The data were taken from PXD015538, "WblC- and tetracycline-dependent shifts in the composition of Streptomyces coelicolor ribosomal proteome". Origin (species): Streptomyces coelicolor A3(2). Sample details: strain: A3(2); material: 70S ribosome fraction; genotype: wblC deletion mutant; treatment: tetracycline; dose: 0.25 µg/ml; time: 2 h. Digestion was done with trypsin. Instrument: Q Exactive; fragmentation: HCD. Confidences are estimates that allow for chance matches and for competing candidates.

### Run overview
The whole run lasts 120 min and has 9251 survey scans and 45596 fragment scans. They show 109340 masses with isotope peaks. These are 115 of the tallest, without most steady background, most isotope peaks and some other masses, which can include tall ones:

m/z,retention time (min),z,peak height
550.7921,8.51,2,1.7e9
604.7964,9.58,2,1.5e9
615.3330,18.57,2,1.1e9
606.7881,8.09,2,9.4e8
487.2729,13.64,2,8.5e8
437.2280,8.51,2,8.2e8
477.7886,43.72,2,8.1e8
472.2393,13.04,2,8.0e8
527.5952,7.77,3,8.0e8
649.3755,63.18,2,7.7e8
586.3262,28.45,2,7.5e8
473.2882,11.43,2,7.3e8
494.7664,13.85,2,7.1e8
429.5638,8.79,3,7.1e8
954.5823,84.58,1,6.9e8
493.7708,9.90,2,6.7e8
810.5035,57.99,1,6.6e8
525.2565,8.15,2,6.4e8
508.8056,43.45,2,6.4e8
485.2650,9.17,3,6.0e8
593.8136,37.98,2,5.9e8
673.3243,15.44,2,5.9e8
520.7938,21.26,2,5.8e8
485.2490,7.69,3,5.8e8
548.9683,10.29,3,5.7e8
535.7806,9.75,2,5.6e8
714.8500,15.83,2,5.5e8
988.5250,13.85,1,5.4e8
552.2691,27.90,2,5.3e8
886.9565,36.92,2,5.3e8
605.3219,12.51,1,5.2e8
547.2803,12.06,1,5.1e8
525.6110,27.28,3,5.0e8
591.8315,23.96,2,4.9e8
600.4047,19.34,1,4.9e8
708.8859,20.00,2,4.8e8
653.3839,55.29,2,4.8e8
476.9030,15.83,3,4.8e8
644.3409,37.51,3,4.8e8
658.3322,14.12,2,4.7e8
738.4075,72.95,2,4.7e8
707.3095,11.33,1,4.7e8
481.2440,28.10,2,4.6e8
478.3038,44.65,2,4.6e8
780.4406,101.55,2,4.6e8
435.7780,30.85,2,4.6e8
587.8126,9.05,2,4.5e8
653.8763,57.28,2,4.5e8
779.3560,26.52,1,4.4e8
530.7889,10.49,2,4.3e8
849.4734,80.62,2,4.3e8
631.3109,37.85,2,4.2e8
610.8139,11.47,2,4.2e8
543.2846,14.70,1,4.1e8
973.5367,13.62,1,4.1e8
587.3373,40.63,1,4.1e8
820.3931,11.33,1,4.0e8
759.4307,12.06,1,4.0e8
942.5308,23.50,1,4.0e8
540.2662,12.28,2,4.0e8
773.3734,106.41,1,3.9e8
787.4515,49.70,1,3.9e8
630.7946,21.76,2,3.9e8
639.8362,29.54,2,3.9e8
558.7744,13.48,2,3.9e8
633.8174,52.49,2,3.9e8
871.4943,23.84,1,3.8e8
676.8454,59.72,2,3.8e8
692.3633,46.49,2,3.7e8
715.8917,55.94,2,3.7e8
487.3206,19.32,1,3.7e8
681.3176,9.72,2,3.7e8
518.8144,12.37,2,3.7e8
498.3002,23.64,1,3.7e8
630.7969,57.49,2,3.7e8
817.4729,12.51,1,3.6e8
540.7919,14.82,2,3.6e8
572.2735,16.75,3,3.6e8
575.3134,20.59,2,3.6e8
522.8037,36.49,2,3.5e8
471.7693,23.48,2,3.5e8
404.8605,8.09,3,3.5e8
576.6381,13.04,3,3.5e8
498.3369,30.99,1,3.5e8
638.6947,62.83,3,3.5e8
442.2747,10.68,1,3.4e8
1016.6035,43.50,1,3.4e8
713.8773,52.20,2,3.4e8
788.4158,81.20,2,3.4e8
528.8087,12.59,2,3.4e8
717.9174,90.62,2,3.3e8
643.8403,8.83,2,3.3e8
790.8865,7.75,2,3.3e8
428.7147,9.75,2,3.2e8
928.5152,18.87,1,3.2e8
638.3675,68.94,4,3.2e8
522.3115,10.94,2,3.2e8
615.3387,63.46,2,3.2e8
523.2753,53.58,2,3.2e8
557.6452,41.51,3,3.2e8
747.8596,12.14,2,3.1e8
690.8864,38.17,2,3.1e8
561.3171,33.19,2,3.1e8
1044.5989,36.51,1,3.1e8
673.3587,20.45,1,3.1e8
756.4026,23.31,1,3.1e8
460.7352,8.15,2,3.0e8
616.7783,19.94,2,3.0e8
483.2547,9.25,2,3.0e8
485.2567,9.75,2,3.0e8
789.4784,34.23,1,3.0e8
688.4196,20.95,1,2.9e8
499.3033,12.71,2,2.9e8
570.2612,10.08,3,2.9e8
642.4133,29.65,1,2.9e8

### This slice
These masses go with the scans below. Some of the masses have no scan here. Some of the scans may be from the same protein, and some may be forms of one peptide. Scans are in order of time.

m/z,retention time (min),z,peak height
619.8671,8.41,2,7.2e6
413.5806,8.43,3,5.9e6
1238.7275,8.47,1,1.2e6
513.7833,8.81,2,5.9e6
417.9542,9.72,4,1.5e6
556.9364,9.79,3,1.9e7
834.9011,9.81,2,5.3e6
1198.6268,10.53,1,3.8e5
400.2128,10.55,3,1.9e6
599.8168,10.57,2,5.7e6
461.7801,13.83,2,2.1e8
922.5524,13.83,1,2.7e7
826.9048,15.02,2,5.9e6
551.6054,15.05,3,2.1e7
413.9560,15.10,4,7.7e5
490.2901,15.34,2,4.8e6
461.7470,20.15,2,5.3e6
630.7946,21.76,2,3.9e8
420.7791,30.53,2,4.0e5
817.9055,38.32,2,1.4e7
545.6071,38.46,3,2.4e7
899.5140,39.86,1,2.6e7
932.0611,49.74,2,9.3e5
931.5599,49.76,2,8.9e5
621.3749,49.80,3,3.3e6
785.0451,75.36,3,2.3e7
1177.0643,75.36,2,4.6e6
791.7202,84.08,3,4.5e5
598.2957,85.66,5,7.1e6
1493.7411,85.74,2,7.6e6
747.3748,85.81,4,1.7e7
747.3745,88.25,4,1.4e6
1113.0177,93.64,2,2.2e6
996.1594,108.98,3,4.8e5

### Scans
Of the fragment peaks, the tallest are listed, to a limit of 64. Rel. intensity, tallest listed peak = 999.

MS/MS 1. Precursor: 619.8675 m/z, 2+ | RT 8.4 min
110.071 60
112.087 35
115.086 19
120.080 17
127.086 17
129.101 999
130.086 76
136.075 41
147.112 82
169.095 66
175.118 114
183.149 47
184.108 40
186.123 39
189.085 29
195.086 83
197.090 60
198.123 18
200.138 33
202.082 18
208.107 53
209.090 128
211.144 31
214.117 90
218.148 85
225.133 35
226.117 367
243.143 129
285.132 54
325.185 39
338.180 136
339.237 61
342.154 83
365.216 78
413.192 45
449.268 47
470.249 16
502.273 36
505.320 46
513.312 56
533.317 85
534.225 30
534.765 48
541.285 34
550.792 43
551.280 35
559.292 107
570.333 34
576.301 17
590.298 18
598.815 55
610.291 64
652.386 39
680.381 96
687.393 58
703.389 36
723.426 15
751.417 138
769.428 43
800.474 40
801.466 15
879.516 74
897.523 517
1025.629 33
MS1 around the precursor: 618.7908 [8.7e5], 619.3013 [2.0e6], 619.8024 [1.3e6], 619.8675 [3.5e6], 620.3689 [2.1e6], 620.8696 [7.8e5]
Proposed peptides:
1) VNKPLKGHFAK (prob. 99%)
From: Large ribosomal subunit protein uL3 (rplC, Q9L0E0)
What each peak is:
147.112: y1
218.148: y2
365.216: y3
502.273: y4
559.292: y5
687.393: y6
800.474: y7
897.523: y8
449.268: y8++
1025.629: y9
513.312: y9++
570.333: y10++
214.117: b2
129.101: y1-H2O
130.086: y1-NH3
200.138: y2-H2O
197.090: b2-NH3
325.185: b3-NH3
186.123: a2
339.237: int(KPL)
342.154: int(GHF)
413.192: int(GHFA)
470.249: int(KGHF)
533.317: int(PLKGH)
680.381: int(PLKGHF)
110.071: immonium H
120.080: immonium F

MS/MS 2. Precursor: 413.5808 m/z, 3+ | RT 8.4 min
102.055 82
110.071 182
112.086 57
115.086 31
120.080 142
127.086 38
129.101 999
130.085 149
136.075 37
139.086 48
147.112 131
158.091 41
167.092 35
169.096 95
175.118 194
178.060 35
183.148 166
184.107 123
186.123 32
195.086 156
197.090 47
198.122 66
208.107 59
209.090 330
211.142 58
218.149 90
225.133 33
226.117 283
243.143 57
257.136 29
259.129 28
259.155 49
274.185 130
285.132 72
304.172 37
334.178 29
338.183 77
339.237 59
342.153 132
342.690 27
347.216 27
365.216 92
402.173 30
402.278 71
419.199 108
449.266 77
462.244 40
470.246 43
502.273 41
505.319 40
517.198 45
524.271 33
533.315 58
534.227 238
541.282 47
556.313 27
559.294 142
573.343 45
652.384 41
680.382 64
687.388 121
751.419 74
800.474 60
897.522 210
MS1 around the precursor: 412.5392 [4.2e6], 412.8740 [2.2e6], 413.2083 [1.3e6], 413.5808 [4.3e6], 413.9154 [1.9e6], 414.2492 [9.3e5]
Same neutral mass as scan 1, in a different charge state and at about the same time. The peaks in common include that scan's y2, y3, y4, y5, y6, y7, y8 and y8++.
Proposed peptides:
1) VNKPLKGHFAK (prob. 99%)
From: Large ribosomal subunit protein uL3 (rplC, Q9L0E0)
What each peak is:
147.112: y1
218.149: y2
365.216: y3
502.273: y4
559.294: y5
687.388: y6
800.474: y7
897.522: y8
449.266: y8++
129.101: y1-H2O
130.085: y1-NH3
197.090: b2-NH3
186.123: a2
339.237: int(KPL)
342.153: int(GHF)
470.246: int(KGHF)
533.315: int(PLKGH)
680.382: int(PLKGHF)
110.071: immonium H
120.080: immonium F

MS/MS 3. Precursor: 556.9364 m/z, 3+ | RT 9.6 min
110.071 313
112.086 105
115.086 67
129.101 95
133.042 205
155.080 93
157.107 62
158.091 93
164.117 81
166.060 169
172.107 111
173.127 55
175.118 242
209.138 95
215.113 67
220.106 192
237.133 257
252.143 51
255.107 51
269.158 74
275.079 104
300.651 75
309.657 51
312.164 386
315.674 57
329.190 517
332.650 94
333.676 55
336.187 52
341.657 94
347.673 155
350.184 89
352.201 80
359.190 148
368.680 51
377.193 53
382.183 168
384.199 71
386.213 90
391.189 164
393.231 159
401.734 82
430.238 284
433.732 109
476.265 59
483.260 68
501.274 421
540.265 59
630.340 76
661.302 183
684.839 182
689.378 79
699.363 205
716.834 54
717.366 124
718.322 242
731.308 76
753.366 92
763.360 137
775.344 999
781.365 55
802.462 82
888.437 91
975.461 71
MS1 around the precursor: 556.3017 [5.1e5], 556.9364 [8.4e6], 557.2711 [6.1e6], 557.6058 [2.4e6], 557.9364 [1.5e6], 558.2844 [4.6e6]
Proposed peptides:
1) VHRM[Oxidation]PGSIGGC[Carbamidomethyl]ATPGR (prob. 99%)
From: Large ribosomal subunit protein uL3 (rplC, Q9L0E0)
What each peak is:
175.118: y1
329.190: y3
430.238: y4
501.274: y5
661.302: y6
718.322: y7
775.344: y8
888.437: y9
975.461: y10
716.834: y14++
237.133: b2
393.231: b3
540.265: b4
347.673: b6++
781.365: b7
391.189: b7++
157.107: y1-H2O
158.091: y1-NH3
215.113: y2-NH3
312.164: y3-NH3
483.260: y5-H2O
684.839: y14-CH4SO++
630.340: b6-CH4SO
763.360: b7-H2O
382.183: b7-H2O++
209.138: a2
155.080: int(PG)
275.079: int(GGC[Carbamidomethyl])
110.071: immonium H
112.086: immonium R-NH3
133.042: immonium C(cam)

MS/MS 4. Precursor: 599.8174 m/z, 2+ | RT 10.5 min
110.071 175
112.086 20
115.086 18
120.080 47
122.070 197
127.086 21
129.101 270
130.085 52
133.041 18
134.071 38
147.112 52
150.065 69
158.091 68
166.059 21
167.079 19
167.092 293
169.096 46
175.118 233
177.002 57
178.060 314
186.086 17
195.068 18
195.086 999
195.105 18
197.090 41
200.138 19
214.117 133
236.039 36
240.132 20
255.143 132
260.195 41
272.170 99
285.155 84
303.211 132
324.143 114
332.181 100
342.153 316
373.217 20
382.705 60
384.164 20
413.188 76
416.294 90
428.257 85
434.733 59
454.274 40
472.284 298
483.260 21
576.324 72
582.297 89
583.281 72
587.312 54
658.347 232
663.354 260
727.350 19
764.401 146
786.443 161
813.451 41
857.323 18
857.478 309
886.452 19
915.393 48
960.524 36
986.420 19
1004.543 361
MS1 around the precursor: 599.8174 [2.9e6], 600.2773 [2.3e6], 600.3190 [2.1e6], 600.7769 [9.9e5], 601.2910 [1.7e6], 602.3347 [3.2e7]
Proposed peptides:
1) GHFAKADVTPR (prob. 99%)
From: Large ribosomal subunit protein uL3 (rplC, Q9L0E0)
What each peak is:
175.118: y1
272.170: y2
373.217: y3
472.284: y4
587.312: y5
658.347: y6
786.443: y7
857.478: y8
1004.543: y9
195.086: b2
342.153: b3
413.188: b4
727.350: b7
158.091: y1-NH3
255.143: y2-NH3
454.274: y4-H2O
285.155: y5-H2O++
324.143: b3-H2O
167.092: a2
200.138: int(AK)
110.071: immonium H
112.086: immonium R-NH3
120.080: immonium F

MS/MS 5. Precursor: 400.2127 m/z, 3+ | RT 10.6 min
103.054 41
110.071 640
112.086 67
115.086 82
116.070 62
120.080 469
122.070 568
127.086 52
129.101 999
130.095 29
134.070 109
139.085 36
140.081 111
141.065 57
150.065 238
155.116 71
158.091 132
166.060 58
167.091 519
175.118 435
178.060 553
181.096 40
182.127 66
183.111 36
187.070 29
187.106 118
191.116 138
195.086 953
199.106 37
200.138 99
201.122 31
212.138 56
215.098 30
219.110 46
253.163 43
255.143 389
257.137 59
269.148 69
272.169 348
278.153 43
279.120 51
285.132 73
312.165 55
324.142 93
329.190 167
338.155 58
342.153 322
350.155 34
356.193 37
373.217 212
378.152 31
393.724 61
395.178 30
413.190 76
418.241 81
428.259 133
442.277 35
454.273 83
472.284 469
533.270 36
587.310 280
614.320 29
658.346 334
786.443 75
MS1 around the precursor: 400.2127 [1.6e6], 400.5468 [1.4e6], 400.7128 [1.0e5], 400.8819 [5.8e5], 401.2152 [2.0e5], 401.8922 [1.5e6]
The same neutral mass as scan 4, in a different charge state and at about the same time. The peaks in common include that scan's b4, y1, y2, y3, y4, y5, y6 and y7.
Proposed peptides:
1) GHFAKADVTPR (prob. 99%)
From: Large ribosomal subunit protein uL3 (rplC, Q9L0E0)
What each peak is:
175.118: y1
272.169: y2
373.217: y3
472.284: y4
587.310: y5
658.346: y6
786.443: y7
393.724: y7++
195.086: b2
342.153: b3
413.190: b4
158.091: y1-NH3
255.143: y2-NH3
356.193: y3-NH3
454.273: y4-H2O
324.142: b3-H2O
395.178: b4-H2O
167.091: a2
181.096: int(TP-H2O)
183.111: int(VT-H2O)
187.070: int(AD)
191.116: int(FA-CO)
199.106: int(TP)
200.138: int(AK)
201.122: int(VT)
219.110: int(FA)
257.137: int(HF-CO)
285.132: int(HF)
418.241: int(FAKA)
110.071: immonium H
112.086: immonium R-NH3
120.080: immonium F

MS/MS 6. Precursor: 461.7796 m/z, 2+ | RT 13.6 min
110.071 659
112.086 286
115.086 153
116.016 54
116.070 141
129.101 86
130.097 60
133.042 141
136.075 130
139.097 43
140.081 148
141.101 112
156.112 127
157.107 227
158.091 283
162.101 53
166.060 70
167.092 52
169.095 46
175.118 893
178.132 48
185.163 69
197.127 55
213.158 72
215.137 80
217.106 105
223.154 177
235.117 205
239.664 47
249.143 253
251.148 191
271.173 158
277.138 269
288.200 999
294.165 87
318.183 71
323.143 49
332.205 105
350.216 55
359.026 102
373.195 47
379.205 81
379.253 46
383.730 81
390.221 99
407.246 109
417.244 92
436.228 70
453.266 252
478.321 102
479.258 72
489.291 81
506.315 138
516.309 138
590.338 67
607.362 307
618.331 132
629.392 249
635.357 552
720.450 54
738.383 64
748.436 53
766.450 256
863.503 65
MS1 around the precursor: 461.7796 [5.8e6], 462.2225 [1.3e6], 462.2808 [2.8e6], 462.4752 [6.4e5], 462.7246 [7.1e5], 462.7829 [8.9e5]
Proposed peptides:
1) RHLVEIR (prob. 99%)
From: Large ribosomal subunit protein uL3 (rplC, Q9L0E0)
What each peak is:
175.118: y1
288.200: y2
417.244: y3
516.309: y4
629.392: y5
766.450: y6
383.730: y6++
294.165: b2
407.246: b3
506.315: b4
635.357: b5
318.183: b5++
748.436: b6
157.107: y1-H2O
158.091: y1-NH3
271.173: y2-NH3
277.138: b2-NH3
390.221: b3-NH3
489.291: b4-NH3
618.331: b5-NH3
379.253: a3
478.321: a4
607.362: a5
720.450: a6
453.266: prec-NH3++
185.163: int(LV-CO)
213.158: int(LV)
223.154: int(HL-CO)
251.148: int(HL)
350.216: int(HLV)
479.258: int(HLVE)
110.071: immonium H
112.086: immonium R-NH3

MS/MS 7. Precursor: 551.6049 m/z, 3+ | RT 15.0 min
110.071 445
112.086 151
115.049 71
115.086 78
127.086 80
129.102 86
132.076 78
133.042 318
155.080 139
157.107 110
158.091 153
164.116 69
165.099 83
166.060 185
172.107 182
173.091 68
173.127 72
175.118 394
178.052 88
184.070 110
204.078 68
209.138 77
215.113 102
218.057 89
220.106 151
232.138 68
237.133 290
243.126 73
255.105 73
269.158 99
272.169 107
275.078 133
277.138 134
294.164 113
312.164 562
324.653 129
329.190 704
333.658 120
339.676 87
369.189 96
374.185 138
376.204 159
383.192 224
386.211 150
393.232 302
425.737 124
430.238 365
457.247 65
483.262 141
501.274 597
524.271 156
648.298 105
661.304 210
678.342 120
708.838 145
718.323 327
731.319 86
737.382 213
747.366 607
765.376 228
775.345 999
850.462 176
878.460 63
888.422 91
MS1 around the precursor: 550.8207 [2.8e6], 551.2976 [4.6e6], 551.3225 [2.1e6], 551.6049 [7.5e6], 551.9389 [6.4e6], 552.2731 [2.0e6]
Compared with scan 3, this peptide measures about 15.99 Da lighter. Shared peaks include scan 3's y1, y3, y4, y5, y6, y7, y8 and y9. Shifted by that mass, divided by the ion's charge: scan 3's b4 to 524.271, b6++ to 339.676, b7 to 765.376, b7++ to 383.192, y14++ to 708.838.
Proposed peptides:
1) VHRMPGSIGGC[Carbamidomethyl]ATPGR (prob. 99%)
From: Large ribosomal subunit protein uL3 (rplC, Q9L0E0)
What each peak is:
175.118: y1
232.138: y2
329.190: y3
165.099: y3++
430.238: y4
501.274: y5
661.304: y6
718.323: y7
775.345: y8
888.422: y9
708.838: y14++
237.133: b2
393.232: b3
524.271: b4
678.342: b6
339.676: b6++
765.376: b7
383.192: b7++
878.460: b8
157.107: y1-H2O
158.091: y1-NH3
215.113: y2-NH3
312.164: y3-NH3
483.262: y5-H2O
376.204: b3-NH3
747.366: b7-H2O
374.185: b7-H2O++
209.138: a2
737.382: a7
850.462: a8
115.049: int(GG)
127.086: int(PG-CO)
155.080: int(PG)
173.091: int(AT)
218.057: int(GC[Carbamidomethyl])
275.078: int(GGC[Carbamidomethyl])
294.164: int(HR)
110.071: immonium H
112.086: immonium R-NH3
133.042: immonium C(cam)

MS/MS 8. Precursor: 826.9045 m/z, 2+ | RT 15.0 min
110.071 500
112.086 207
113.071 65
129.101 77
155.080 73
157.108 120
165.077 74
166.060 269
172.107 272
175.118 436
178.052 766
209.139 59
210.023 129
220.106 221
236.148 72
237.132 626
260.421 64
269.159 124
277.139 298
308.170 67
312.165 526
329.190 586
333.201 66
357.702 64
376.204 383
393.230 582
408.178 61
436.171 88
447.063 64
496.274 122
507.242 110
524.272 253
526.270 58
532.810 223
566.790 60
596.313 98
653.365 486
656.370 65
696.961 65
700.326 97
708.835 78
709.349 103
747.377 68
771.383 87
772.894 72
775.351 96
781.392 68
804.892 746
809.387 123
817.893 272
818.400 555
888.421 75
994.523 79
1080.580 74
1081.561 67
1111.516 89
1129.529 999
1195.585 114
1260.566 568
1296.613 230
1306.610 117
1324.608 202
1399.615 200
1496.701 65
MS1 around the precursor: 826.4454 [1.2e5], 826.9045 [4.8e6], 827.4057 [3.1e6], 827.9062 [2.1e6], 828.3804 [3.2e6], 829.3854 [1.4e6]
Same neutral mass as scan 7, in a different charge state and at about the same time. The peaks in common include scan 7's b2, b3, b4, y1, y3, y8, y9 and y14++.
Proposed peptides:
1) VHRMPGSIGGC[Carbamidomethyl]ATPGR (prob. 90%)
From: Large ribosomal subunit protein uL3 (rplC, Q9L0E0)
What each peak is:
175.118: y1
329.190: y3
775.351: y8
888.421: y9
1129.529: y12
1260.566: y13
708.835: y14++
237.132: b2
393.230: b3
524.272: b4
1324.608: b13
157.108: y1-H2O
312.165: y3-NH3
1111.516: y12-H2O
1399.615: y14-NH3
700.326: y14-NH3++
376.204: b3-NH3
507.242: b4-NH3
747.377: b7-H2O
1306.610: b13-H2O
209.139: a2
496.274: a4
1296.613: a13
817.893: prec-H2O++
818.400: prec-NH3++
155.080: int(PG)
110.071: immonium H
112.086: immonium R-NH3

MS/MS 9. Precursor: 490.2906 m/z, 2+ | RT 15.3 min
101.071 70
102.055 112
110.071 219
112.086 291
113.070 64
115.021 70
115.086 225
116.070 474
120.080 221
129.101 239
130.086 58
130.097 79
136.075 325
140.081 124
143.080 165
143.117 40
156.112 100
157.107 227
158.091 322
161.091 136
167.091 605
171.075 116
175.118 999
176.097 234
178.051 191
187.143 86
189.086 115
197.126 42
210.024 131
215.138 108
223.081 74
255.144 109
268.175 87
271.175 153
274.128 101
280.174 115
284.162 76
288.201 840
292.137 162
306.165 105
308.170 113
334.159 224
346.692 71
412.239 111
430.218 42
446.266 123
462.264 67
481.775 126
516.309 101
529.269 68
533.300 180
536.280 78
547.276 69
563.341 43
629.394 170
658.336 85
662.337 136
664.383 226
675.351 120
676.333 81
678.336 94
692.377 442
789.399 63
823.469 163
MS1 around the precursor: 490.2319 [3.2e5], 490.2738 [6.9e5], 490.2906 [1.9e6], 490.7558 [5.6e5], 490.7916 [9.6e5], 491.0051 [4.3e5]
Compared with scan 6, this peptide measures about 57.02 Da heavier. Shared peaks include scan 6's y1, y2, y4 and y5. Shifted by that mass, divided by the ion's charge: that scan's b4 to 563.341, b5 to 692.377, b5++ to 346.692, y6 to 823.469, y6++ to 412.239.
Proposed peptides:
1) RH[Carbamidomethyl]LVEIR (prob. 90%)
From: Large ribosomal subunit protein uL3 (rplC, Q9L0E0)
What each peak is:
175.118: y1
288.201: y2
516.309: y4
629.394: y5
823.469: y6
412.239: y6++
563.341: b4
692.377: b5
346.692: b5++
157.107: y1-H2O
158.091: y1-NH3
271.175: y2-NH3
334.159: b2-NH3
675.351: b5-NH3
664.383: a5
481.775: prec-NH3++
536.280: int(H[Carbamidomethyl]LVE)
102.055: immonium E
110.071: immonium H
112.086: immonium R-NH3

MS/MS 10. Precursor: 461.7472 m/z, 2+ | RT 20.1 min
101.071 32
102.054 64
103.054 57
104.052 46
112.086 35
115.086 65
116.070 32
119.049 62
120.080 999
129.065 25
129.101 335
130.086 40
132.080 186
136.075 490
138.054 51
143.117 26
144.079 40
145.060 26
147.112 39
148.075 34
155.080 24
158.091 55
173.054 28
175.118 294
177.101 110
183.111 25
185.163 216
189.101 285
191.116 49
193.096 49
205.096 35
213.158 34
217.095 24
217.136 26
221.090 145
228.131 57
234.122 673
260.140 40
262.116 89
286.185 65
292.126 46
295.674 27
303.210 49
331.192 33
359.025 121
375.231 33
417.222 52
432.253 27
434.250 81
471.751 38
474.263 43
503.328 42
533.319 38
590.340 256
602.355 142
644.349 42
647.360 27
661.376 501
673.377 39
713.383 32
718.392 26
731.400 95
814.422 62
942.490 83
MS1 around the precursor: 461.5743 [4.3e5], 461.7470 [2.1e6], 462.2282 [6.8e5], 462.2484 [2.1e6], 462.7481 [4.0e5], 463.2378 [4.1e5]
Proposed peptides: none found

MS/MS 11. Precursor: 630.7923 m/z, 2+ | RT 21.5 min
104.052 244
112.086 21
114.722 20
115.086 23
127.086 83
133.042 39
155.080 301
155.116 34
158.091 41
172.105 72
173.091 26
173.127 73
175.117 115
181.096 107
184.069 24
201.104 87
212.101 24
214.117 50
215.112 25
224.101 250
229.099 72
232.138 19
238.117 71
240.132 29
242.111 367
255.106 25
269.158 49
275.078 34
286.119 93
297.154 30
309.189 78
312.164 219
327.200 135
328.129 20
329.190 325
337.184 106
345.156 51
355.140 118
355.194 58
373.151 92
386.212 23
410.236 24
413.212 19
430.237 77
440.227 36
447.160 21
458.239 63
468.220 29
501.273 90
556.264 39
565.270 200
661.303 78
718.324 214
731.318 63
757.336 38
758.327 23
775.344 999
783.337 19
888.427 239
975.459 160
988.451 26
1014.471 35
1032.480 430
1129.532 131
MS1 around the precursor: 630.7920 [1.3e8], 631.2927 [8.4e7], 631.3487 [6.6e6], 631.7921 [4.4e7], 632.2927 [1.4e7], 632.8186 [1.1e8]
Relative to scan 7, this peptide measures about 392.22 Da lighter. The peaks in common include scan 7's y2, y3, y4, y5, y6, y7, y8 and y9. Shifted by that mass: scan 7's b6 to 286.119 (b3 here), b7 to 373.151 (b4 here).
Proposed peptides:
1) MPGSIGGC[Carbamidomethyl]ATPGR (prob. 99%)
From: Large ribosomal subunit protein uL3 (rplC, Q9L0E0)
What each peak is:
175.117: y1
232.138: y2
329.190: y3
430.237: y4
501.273: y5
661.303: y6
718.324: y7
775.344: y8
888.427: y9
975.459: y10
1032.480: y11
1129.532: y12
565.270: y12++
229.099: b2
286.119: b3
373.151: b4
158.091: y1-NH3
215.112: y2-NH3
312.164: y3-NH3
413.212: y4-NH3
757.336: y8-H2O
1014.471: y11-H2O
556.264: y12-H2O++
355.140: b4-H2O
468.220: b5-H2O
201.104: a2
345.156: a4
127.086: int(PG-CO)
155.080: int(PG)
173.091: int(AT)
224.101: int(PGS-H2O)
242.111: int(PGS)
275.078: int(GGC[Carbamidomethyl])
355.194: int(PGSI)
104.052: immonium M
112.086: immonium R-NH3
133.042: immonium C(cam)

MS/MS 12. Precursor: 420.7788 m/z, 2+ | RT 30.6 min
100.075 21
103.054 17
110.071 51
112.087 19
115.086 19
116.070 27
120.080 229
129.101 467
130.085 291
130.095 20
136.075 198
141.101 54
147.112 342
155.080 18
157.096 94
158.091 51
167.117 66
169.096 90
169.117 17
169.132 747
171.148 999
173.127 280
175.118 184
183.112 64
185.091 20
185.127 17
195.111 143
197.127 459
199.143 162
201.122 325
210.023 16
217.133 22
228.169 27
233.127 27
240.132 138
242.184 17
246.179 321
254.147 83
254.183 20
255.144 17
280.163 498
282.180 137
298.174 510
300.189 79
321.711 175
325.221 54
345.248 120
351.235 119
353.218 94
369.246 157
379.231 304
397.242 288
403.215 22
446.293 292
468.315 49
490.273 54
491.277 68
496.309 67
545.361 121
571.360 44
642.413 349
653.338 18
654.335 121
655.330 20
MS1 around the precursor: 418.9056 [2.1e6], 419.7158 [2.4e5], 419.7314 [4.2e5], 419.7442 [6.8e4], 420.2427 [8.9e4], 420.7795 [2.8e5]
Proposed peptides:
1) VVPVTVVK (prob. 95%)
From: Large ribosomal subunit protein uL3 (rplC, Q9L0E0)
What each peak is:
147.112: y1
246.179: y2
345.248: y3
446.293: y4
545.361: y5
642.413: y6
321.711: y6++
199.143: b2
496.309: b5
129.101: y1-H2O
130.085: y1-NH3
228.169: y2-H2O
171.148: a2
468.315: a5
280.163: int(PVT-H2O)
282.180: int(VTV-H2O)
298.174: int(PVT)
300.189: int(VTV)
397.242: int(VPVT)

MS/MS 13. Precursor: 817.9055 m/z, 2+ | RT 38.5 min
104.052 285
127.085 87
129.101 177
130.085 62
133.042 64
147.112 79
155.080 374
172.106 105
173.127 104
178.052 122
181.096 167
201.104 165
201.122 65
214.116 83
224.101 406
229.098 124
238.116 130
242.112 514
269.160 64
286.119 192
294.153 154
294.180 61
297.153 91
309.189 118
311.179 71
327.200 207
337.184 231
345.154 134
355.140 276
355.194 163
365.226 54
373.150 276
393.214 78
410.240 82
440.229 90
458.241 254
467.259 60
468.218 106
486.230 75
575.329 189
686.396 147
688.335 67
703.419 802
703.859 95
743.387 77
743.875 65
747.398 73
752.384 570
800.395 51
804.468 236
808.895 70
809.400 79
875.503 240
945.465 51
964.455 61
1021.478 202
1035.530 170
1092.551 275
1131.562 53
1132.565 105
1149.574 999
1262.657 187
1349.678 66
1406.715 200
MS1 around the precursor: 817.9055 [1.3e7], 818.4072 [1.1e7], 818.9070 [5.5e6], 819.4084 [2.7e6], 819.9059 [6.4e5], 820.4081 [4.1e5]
Against scan 11, this peptide measures about 374.23 Da heavier. Recurring here: that scan's b2, b3 and b4. Moved by the same mass: scan 11's y3 to 703.419 (y6 here), y4 to 804.468 (y7 here), y5 to 875.503 (y8 here), y6 to 1035.530 (y9 here), y7 to 1092.551 (y10 here).
Proposed peptides:
1) MPGSIGGC[Carbamidomethyl]ATPGRVFK (prob. 99%)
From: Large ribosomal subunit protein uL3 (rplC, Q9L0E0)
What each peak is:
147.112: y1
294.180: y2
703.419: y6
804.468: y7
875.503: y8
1035.530: y9
1092.551: y10
1149.574: y11
1262.657: y12
1349.678: y13
1406.715: y14
703.859: y14++
752.384: y15++
229.098: b2
286.119: b3
373.150: b4
486.230: b5
129.101: y1-H2O
130.085: y1-NH3
686.396: y6-NH3
1131.562: y11-H2O
743.875: y15-NH3++
355.140: b4-H2O
468.218: b5-H2O
201.104: a2
345.154: a4
458.241: a5
808.895: prec-H2O++
127.085: int(PG-CO)
155.080: int(PG)
173.127: int(SI-CO)
201.122: int(SI)
224.101: int(PGS-H2O)
242.112: int(PGS)
311.179: int(PGR)
355.194: int(PGSI)
104.052: immonium M
133.042: immonium C(cam)
809.400: prec-H2O++ 13C

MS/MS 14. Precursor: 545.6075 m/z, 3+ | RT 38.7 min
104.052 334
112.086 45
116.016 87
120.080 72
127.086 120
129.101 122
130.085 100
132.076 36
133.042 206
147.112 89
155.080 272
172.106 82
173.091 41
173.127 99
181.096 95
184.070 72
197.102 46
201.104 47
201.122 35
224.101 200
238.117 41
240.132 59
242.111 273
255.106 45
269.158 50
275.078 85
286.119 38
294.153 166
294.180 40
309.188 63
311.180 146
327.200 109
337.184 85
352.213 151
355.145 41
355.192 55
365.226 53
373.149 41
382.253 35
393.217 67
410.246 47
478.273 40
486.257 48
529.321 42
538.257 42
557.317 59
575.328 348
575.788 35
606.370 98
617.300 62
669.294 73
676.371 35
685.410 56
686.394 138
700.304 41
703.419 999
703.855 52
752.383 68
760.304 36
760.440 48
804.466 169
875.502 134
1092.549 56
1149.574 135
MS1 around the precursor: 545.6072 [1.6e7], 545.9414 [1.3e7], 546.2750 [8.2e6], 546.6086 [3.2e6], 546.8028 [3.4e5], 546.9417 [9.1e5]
The same neutral mass as scan 13, in a different charge state and at about the same time. The peaks in common include scan 13's y2, y6, y7, y8, y10, y11, y14++ and y15++.
Proposed peptides:
1) MPGSIGGC[Carbamidomethyl]ATPGRVFK (prob. 99%)
From: Large ribosomal subunit protein uL3 (rplC, Q9L0E0)
What each peak is:
147.112: y1
294.180: y2
606.370: y5
703.419: y6
352.213: y6++
804.466: y7
875.502: y8
1092.549: y10
1149.574: y11
703.855: y14++
752.383: y15++
286.119: b3
373.149: b4
760.304: b8
129.101: y1-H2O
130.085: y1-NH3
686.394: y6-NH3
201.104: a2
127.086: int(PG-CO)
155.080: int(PG)
173.091: int(AT)
173.127: int(SI-CO)
201.122: int(SI)
224.101: int(PGS-H2O)
242.111: int(PGS)
275.078: int(GGC[Carbamidomethyl])
311.180: int(PGR)
355.192: int(PGSI)
410.246: int(PGRV)
557.317: int(PGRVF)
104.052: immonium M
112.086: immonium R-NH3
120.080: immonium F
133.042: immonium C(cam)

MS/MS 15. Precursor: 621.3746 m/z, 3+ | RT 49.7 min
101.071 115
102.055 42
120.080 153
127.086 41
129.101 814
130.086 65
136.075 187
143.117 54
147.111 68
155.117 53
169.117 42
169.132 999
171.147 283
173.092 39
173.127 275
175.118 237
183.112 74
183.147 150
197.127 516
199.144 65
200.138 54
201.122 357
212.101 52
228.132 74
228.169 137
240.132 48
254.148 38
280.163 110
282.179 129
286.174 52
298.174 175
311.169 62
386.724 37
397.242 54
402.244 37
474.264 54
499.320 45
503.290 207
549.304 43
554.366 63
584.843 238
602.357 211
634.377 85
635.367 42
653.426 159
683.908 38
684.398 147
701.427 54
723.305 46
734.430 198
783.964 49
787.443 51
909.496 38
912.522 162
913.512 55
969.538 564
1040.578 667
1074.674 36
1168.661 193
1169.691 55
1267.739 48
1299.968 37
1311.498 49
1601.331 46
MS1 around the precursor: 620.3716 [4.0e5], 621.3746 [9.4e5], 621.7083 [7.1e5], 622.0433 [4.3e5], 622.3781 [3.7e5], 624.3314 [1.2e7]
Relative to scan 12, the neutral mass is about 1021.56 Da heavier. The peaks in common include that scan's b2. Moved by the same mass: scan 12's y1 to 1168.661 (y11 here), y2 to 1267.739 (y12 here).
Proposed peptides:
1) VVPVTVVKAGPNVVTQVR (prob. 99%)
From: Large ribosomal subunit protein uL3 (rplC, Q9L0E0)
What each peak is:
175.118: y1
402.244: y3
503.290: y4
602.357: y5
701.427: y6
912.522: y8
969.538: y9
1040.578: y10
1168.661: y11
584.843: y11++
1267.739: y12
634.377: y12++
683.908: y13++
734.430: y14++
783.964: y15++
199.144: b2
684.398: y6-NH3
171.147: a2
280.163: int(PVT-H2O)
298.174: int(PVT)
311.169: int(PNV)
397.242: int(VPVT)
101.071: immonium Q

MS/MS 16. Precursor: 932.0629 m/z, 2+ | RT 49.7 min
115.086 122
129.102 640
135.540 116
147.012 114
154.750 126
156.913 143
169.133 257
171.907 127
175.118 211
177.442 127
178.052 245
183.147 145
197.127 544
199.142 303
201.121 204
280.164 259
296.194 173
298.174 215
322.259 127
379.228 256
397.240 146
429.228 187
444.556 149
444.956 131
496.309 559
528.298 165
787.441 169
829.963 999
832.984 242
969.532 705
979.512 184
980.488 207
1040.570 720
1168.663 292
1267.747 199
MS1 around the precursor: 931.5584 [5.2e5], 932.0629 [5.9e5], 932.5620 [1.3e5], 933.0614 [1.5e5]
Proposed peptides:
1) VVPVTVVKAGPNVVTQVR picked at isotope +1 (prob. 90%)
From: Large ribosomal subunit protein uL3 (rplC, Q9L0E0)
What each peak is:
175.118: y1
969.532: y9
1040.570: y10
1168.663: y11
1267.747: y12
199.142: b2
296.194: b3
496.309: b5
280.164: int(PVT-H2O)
298.174: int(PVT)
397.240: int(VPVT)

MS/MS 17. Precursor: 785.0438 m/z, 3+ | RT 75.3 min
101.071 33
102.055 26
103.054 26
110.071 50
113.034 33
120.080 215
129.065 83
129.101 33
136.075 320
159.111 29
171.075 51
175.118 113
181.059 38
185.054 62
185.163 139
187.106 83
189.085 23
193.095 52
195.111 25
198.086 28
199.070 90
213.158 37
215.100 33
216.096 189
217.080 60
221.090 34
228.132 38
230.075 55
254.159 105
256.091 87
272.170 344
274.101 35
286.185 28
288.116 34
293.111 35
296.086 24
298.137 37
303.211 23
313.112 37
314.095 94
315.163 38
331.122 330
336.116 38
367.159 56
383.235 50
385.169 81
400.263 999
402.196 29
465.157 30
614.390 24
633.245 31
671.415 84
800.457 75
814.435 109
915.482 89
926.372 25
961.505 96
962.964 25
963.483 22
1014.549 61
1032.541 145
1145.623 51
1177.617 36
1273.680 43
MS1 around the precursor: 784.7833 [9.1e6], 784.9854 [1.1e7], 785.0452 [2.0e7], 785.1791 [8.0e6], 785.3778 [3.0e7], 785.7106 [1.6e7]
Proposed peptides:
1) TNDVDGYESVQIAFGEIDPRK (prob. 90%)
From: Large ribosomal subunit protein uL3 (rplC, Q9L0E0)
What each peak is:
303.211: y2
400.263: y3
814.435: y7
961.505: y8
1032.541: y9
1145.623: y10
1273.680: y11
216.096: b2
331.122: b3
129.101: y1-H2O
286.185: y2-NH3
383.235: y3-NH3
198.086: b2-H2O
199.070: b2-NH3
313.112: b3-H2O
314.095: b3-NH3
159.111: int(SV-CO)
187.106: int(SV)
189.085: int(ES-CO)
193.095: int(GY-CO)
215.100: int(DV)
217.080: int(ES)
221.090: int(GY)
228.132: int(VQ)
230.075: int(ND)
254.159: int(PR)
293.111: int(YE)
315.163: int(SVQ)
336.116: int(DGY)
465.157: int(DGYE)
101.071: immonium Q
102.055: immonium E
120.080: immonium F
136.075: immonium Y
Probable co-eluting peptide: VLDSAIANAAHNYDHTDADSLFISEAYVDEGPTLKR [z=5] - y1 175.118, b2 213.158, y5 614.390, y6 671.415, y7 800.457, y8 915.482, y9 1014.549, y10 1177.617

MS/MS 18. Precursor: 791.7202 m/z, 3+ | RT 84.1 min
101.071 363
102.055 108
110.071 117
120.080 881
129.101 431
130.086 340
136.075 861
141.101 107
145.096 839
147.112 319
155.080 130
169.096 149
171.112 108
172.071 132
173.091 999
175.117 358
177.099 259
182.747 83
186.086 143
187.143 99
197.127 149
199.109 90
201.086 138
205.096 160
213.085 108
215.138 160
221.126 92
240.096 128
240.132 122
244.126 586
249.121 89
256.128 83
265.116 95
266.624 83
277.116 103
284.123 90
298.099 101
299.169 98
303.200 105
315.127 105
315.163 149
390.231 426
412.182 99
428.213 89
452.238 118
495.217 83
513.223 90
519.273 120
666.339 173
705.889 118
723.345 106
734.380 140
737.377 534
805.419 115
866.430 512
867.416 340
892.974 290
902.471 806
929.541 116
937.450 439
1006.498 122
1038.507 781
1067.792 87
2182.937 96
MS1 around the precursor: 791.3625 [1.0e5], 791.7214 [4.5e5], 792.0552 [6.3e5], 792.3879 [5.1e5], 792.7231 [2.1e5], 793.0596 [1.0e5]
Proposed peptides:
1) TAAASEYTLGQEITAEAFESGVK (prob. 90%)
From: Large ribosomal subunit protein uL3 (rplC, Q9L0E0)
What each peak is:
147.112: y1
303.200: y3
390.231: y4
519.273: y5
666.339: y6
737.377: y7
866.430: y8
937.450: y9
1038.507: y10
173.091: b2
244.126: b3
315.163: b4
129.101: y1-H2O
130.086: y1-NH3
155.080: b2-H2O
513.223: b6-H2O
145.096: a2
171.112: int(LG)
186.086: int(GQ)
187.143: int(TL-CO)
197.127: int(TL-H2O)
201.086: int(AE)
215.138: int(TL)
249.121: int(FE-CO)
265.116: int(YT)
277.116: int(FE)
299.169: int(LGQ)
315.127: int(GQE)
428.213: int(LGQE)
101.071: immonium Q
102.055: immonium E
120.080: immonium F
136.075: immonium Y

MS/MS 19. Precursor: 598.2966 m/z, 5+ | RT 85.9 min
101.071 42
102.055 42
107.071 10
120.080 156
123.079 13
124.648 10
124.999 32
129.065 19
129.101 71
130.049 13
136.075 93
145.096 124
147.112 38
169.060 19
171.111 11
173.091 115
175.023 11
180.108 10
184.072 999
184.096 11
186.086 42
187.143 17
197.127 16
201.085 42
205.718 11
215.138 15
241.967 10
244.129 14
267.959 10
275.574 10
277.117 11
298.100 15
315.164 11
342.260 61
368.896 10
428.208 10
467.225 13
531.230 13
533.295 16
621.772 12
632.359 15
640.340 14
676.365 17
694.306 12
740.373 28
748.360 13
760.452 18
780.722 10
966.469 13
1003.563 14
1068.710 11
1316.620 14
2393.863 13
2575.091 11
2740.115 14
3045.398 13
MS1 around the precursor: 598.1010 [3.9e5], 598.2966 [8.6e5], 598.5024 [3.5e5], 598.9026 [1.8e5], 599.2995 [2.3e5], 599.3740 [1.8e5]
Relative to scan 18, the neutral mass is about 614.31 Da heavier. Recurring here: that scan's b2, b3, b4 and y1.
Proposed peptides:
1) TAAASEYTLGQ[Deamidated]EITAEAFESGVKVDVTAK (prob. 70%)
2) TAAASEYTLGQEITAEAFESGVKVDVTAK picked at isotope +1 (prob. 20%)
From: Large ribosomal subunit protein uL3 (rplC, Q9L0E0)
What each peak is for the leading candidate:
147.112: y1
533.295: y5
632.359: y6
760.452: y7
1003.563: y10
640.340: y12++
740.373: y14++
173.091: b2
244.129: b3
315.164: b4
531.230: b6
694.306: b7
129.101: y1-H2O
145.096: a2
102.055: immonium E
120.080: immonium F
136.075: immonium Y

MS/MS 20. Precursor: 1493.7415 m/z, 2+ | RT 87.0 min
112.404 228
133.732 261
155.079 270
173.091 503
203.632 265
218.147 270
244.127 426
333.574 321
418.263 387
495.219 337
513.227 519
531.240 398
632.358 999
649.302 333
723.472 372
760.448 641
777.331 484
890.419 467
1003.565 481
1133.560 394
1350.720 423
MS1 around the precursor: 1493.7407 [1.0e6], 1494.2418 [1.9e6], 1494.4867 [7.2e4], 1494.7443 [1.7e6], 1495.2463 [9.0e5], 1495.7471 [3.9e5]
Compared with scan 18, this peptide measures about 613.33 Da heavier. The peaks in common include that scan's b2 and b3. Moved by the same mass: scan 18's y1 to 760.448 (y7 here), y4 to 1003.565 (y10 here), y7 to 1350.720 (y13 here).
Proposed peptides:
1) TAAASEYTLGQEITAEAFESGVKVDVTAK (prob. 90%)
From: Large ribosomal subunit protein uL3 (rplC, Q9L0E0)
What each peak is:
218.147: y2
418.263: y4
632.358: y6
760.448: y7
1003.565: y10
1350.720: y13
173.091: b2
244.127: b3
531.240: b6
155.079: b2-H2O
513.227: b6-H2O
777.331: b8-H2O
890.419: b9-H2O

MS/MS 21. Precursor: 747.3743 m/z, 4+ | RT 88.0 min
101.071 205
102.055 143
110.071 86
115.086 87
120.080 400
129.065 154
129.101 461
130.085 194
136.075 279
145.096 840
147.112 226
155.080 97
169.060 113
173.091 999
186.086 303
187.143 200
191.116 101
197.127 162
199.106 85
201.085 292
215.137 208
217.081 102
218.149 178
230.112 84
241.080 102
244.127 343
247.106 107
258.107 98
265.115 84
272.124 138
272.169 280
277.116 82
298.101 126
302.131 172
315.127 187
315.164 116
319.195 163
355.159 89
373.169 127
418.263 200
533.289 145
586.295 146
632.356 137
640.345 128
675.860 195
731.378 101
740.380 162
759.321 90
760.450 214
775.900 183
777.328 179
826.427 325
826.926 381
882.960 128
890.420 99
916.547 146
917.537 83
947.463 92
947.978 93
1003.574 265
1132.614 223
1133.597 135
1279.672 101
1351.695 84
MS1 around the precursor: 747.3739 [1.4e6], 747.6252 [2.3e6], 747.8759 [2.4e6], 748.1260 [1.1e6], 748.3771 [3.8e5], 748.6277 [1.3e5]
Same neutral mass as scan 20, in a different charge state. The peaks in common include that scan's b2, b3, y2, y4, y6, y7 and y10.
Proposed peptides:
1) TAAASEYTLGQEITAEAFESGVKVDVTAK (prob. 99%)
From: Large ribosomal subunit protein uL3 (rplC, Q9L0E0)
What each peak is:
147.112: y1
218.149: y2
319.195: y3
418.263: y4
533.289: y5
632.356: y6
760.450: y7
916.547: y9
1003.574: y10
1132.614: y11
1279.672: y12
640.345: y12++
675.860: y13++
740.380: y14++
775.900: y15++
826.427: y16++
882.960: y17++
731.378: y21+++
173.091: b2
244.127: b3
315.164: b4
129.101: y1-H2O
130.085: y1-NH3
155.080: b2-H2O
777.328: b8-H2O
890.420: b9-H2O
145.096: a2
186.086: int(GQ)
187.143: int(TL-CO)
197.127: int(TL-H2O)
201.085: int(AE)
215.137: int(TL)
217.081: int(SE)
230.112: int(AAS)
247.106: int(YT-H2O)
258.107: int(QE)
265.115: int(YT)
272.124: int(AEA)
277.116: int(FE)
302.131: int(TAE)
315.127: int(GQE)
373.169: int(TAEA)
101.071: immonium Q
102.055: immonium E
120.080: immonium F
136.075: immonium Y
826.926: y16++ 13C

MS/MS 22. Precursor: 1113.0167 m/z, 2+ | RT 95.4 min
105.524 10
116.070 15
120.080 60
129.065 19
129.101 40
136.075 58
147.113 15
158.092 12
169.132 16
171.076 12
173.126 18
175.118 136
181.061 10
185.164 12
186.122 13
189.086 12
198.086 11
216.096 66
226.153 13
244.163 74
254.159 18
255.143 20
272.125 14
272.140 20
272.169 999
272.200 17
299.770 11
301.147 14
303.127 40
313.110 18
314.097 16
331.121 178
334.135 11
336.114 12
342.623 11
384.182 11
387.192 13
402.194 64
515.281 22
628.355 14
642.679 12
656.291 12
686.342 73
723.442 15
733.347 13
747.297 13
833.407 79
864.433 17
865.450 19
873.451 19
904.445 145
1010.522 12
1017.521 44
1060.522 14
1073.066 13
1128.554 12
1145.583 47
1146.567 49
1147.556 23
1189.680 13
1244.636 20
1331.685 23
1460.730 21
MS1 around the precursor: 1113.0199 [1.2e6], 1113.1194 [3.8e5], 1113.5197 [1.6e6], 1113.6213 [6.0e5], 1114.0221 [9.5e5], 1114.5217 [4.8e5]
Compared with scan 17, the neutral mass is about 128.09 Da lighter. The peaks in common include scan 17's b2 and b3. Shifted by that mass: scan 17's y2 to 175.118 (y1 here), y3 to 272.169 (y2 here), y7 to 686.342 (y6 here), y8 to 833.407 (y7 here), y9 to 904.445 (y8 here).
Proposed peptides:
1) TNDVDGYESVQIAFGEIDPR (prob. 99%)
From: Large ribosomal subunit protein uL3 (rplC, Q9L0E0)
What each peak is:
175.118: y1
272.169: y2
387.192: y3
686.342: y6
833.407: y7
904.445: y8
1017.521: y9
1145.583: y10
1331.685: y12
1460.730: y13
216.096: b2
331.121: b3
158.092: y1-NH3
254.159: y2-H2O
255.143: y2-NH3
1128.554: y10-NH3
198.086: b2-H2O
313.110: b3-H2O
314.097: b3-NH3
303.127: a3
334.135: int(FGE)
336.114: int(DGY)
120.080: immonium F
136.075: immonium Y

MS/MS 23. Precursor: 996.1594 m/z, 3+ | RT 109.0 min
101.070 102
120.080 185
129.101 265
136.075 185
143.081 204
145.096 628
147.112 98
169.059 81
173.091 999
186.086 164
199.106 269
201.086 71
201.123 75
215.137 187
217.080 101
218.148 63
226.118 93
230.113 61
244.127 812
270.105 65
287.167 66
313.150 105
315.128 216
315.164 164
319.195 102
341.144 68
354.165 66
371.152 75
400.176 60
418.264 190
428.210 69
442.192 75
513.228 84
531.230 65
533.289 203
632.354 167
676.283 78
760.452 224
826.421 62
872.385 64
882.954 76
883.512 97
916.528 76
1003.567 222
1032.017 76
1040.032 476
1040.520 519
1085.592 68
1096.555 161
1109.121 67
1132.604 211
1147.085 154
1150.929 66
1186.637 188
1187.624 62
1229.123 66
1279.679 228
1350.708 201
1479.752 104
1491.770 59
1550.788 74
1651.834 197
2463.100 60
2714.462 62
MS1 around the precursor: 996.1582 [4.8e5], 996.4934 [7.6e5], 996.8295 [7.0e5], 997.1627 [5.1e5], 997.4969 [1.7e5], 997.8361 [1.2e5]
Same neutral mass as scan 21, at another charge, but 21 min later. The peaks in common include that scan's y6, y7, y9, y10, y11, y12, y16++ and y17++.
Proposed peptides:
1) TAAASEYTLGQEITAEAFESGVKVDVTAK (prob. 99%)
From: Large ribosomal subunit protein uL3 (rplC, Q9L0E0)
What each peak is:
147.112: y1
218.148: y2
319.195: y3
418.264: y4
533.289: y5
632.354: y6
760.452: y7
916.528: y9
1003.567: y10
1132.604: y11
1279.679: y12
1350.708: y13
1479.752: y14
1550.788: y15
1651.834: y16
826.421: y16++
882.954: y17++
1040.032: y20++
1096.555: y21++
1147.085: y22++
173.091: b2
244.127: b3
315.164: b4
531.230: b6
129.101: y1-H2O
201.123: y2-NH3
226.118: b3-H2O
513.228: b6-H2O
676.283: b7-H2O
145.096: a2
287.167: a4
143.081: int(AA)
186.086: int(GQ)
201.086: int(AE)
215.137: int(TL)
217.080: int(SE)
230.113: int(AAS)
315.128: int(GQE)
428.210: int(LGQE)
101.070: immonium Q
120.080: immonium F
136.075: immonium Y

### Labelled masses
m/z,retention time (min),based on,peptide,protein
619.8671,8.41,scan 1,VNKPLKGHFAK,rplC
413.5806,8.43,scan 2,VNKPLKGHFAK,rplC
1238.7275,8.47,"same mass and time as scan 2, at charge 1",VNKPLKGHFAK,rplC
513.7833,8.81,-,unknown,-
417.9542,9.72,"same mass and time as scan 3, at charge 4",VHRM[Oxidation]PGSIGGC[Carbamidomethyl]ATPGR,rplC
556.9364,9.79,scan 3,VHRM[Oxidation]PGSIGGC[Carbamidomethyl]ATPGR,rplC
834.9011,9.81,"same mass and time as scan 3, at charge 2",VHRM[Oxidation]PGSIGGC[Carbamidomethyl]ATPGR,rplC
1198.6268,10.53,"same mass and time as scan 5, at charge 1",GHFAKADVTPR,rplC
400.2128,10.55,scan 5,GHFAKADVTPR,rplC
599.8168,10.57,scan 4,GHFAKADVTPR,rplC
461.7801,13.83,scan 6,RHLVEIR,rplC
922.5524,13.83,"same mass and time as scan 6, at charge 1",RHLVEIR,rplC
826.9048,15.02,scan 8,VHRMPGSIGGC[Carbamidomethyl]ATPGR,rplC
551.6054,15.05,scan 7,VHRMPGSIGGC[Carbamidomethyl]ATPGR,rplC
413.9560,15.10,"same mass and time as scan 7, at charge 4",VHRMPGSIGGC[Carbamidomethyl]ATPGR,rplC
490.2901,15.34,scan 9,RH[Carbamidomethyl]LVEIR,rplC
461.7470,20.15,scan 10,unknown,-
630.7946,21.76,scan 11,MPGSIGGC[Carbamidomethyl]ATPGR,rplC
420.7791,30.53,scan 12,VVPVTVVK,rplC
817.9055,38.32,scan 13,MPGSIGGC[Carbamidomethyl]ATPGRVFK,rplC
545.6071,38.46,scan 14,MPGSIGGC[Carbamidomethyl]ATPGRVFK,rplC
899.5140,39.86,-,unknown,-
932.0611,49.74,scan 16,VVPVTVVKAGPNVVTQVR picked at isotope +1,rplC
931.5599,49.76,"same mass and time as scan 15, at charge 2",VVPVTVVKAGPNVVTQVR,rplC
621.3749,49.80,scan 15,VVPVTVVKAGPNVVTQVR,rplC
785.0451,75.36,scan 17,TNDVDGYESVQIAFGEIDPRK,rplC
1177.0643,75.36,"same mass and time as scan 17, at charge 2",TNDVDGYESVQIAFGEIDPRK,rplC
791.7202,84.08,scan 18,TAAASEYTLGQEITAEAFESGVK,rplC
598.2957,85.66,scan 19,TAAASEYTLGQ[Deamidated]EITAEAFESGVKVDVTAK (uncertain),rplC
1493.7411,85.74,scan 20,TAAASEYTLGQEITAEAFESGVKVDVTAK,rplC
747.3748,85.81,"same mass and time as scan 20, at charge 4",TAAASEYTLGQEITAEAFESGVKVDVTAK,rplC
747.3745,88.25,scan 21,TAAASEYTLGQEITAEAFESGVKVDVTAK,rplC
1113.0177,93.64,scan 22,TNDVDGYESVQIAFGEIDPR,rplC
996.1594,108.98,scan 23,TAAASEYTLGQEITAEAFESGVKVDVTAK,rplC

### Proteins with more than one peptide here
- Scans 1, 2, 3, 4, 5, 6, 7, 8, 9, 11, 12, 13, 14, 15, 16, 17, 18, 19, 20, 21, 22 and 23: 12 peptides of Large ribosomal subunit protein uL3 (rplC, Q9L0E0). These scans cover residues 25-116 and 143-161 of its 214 residues.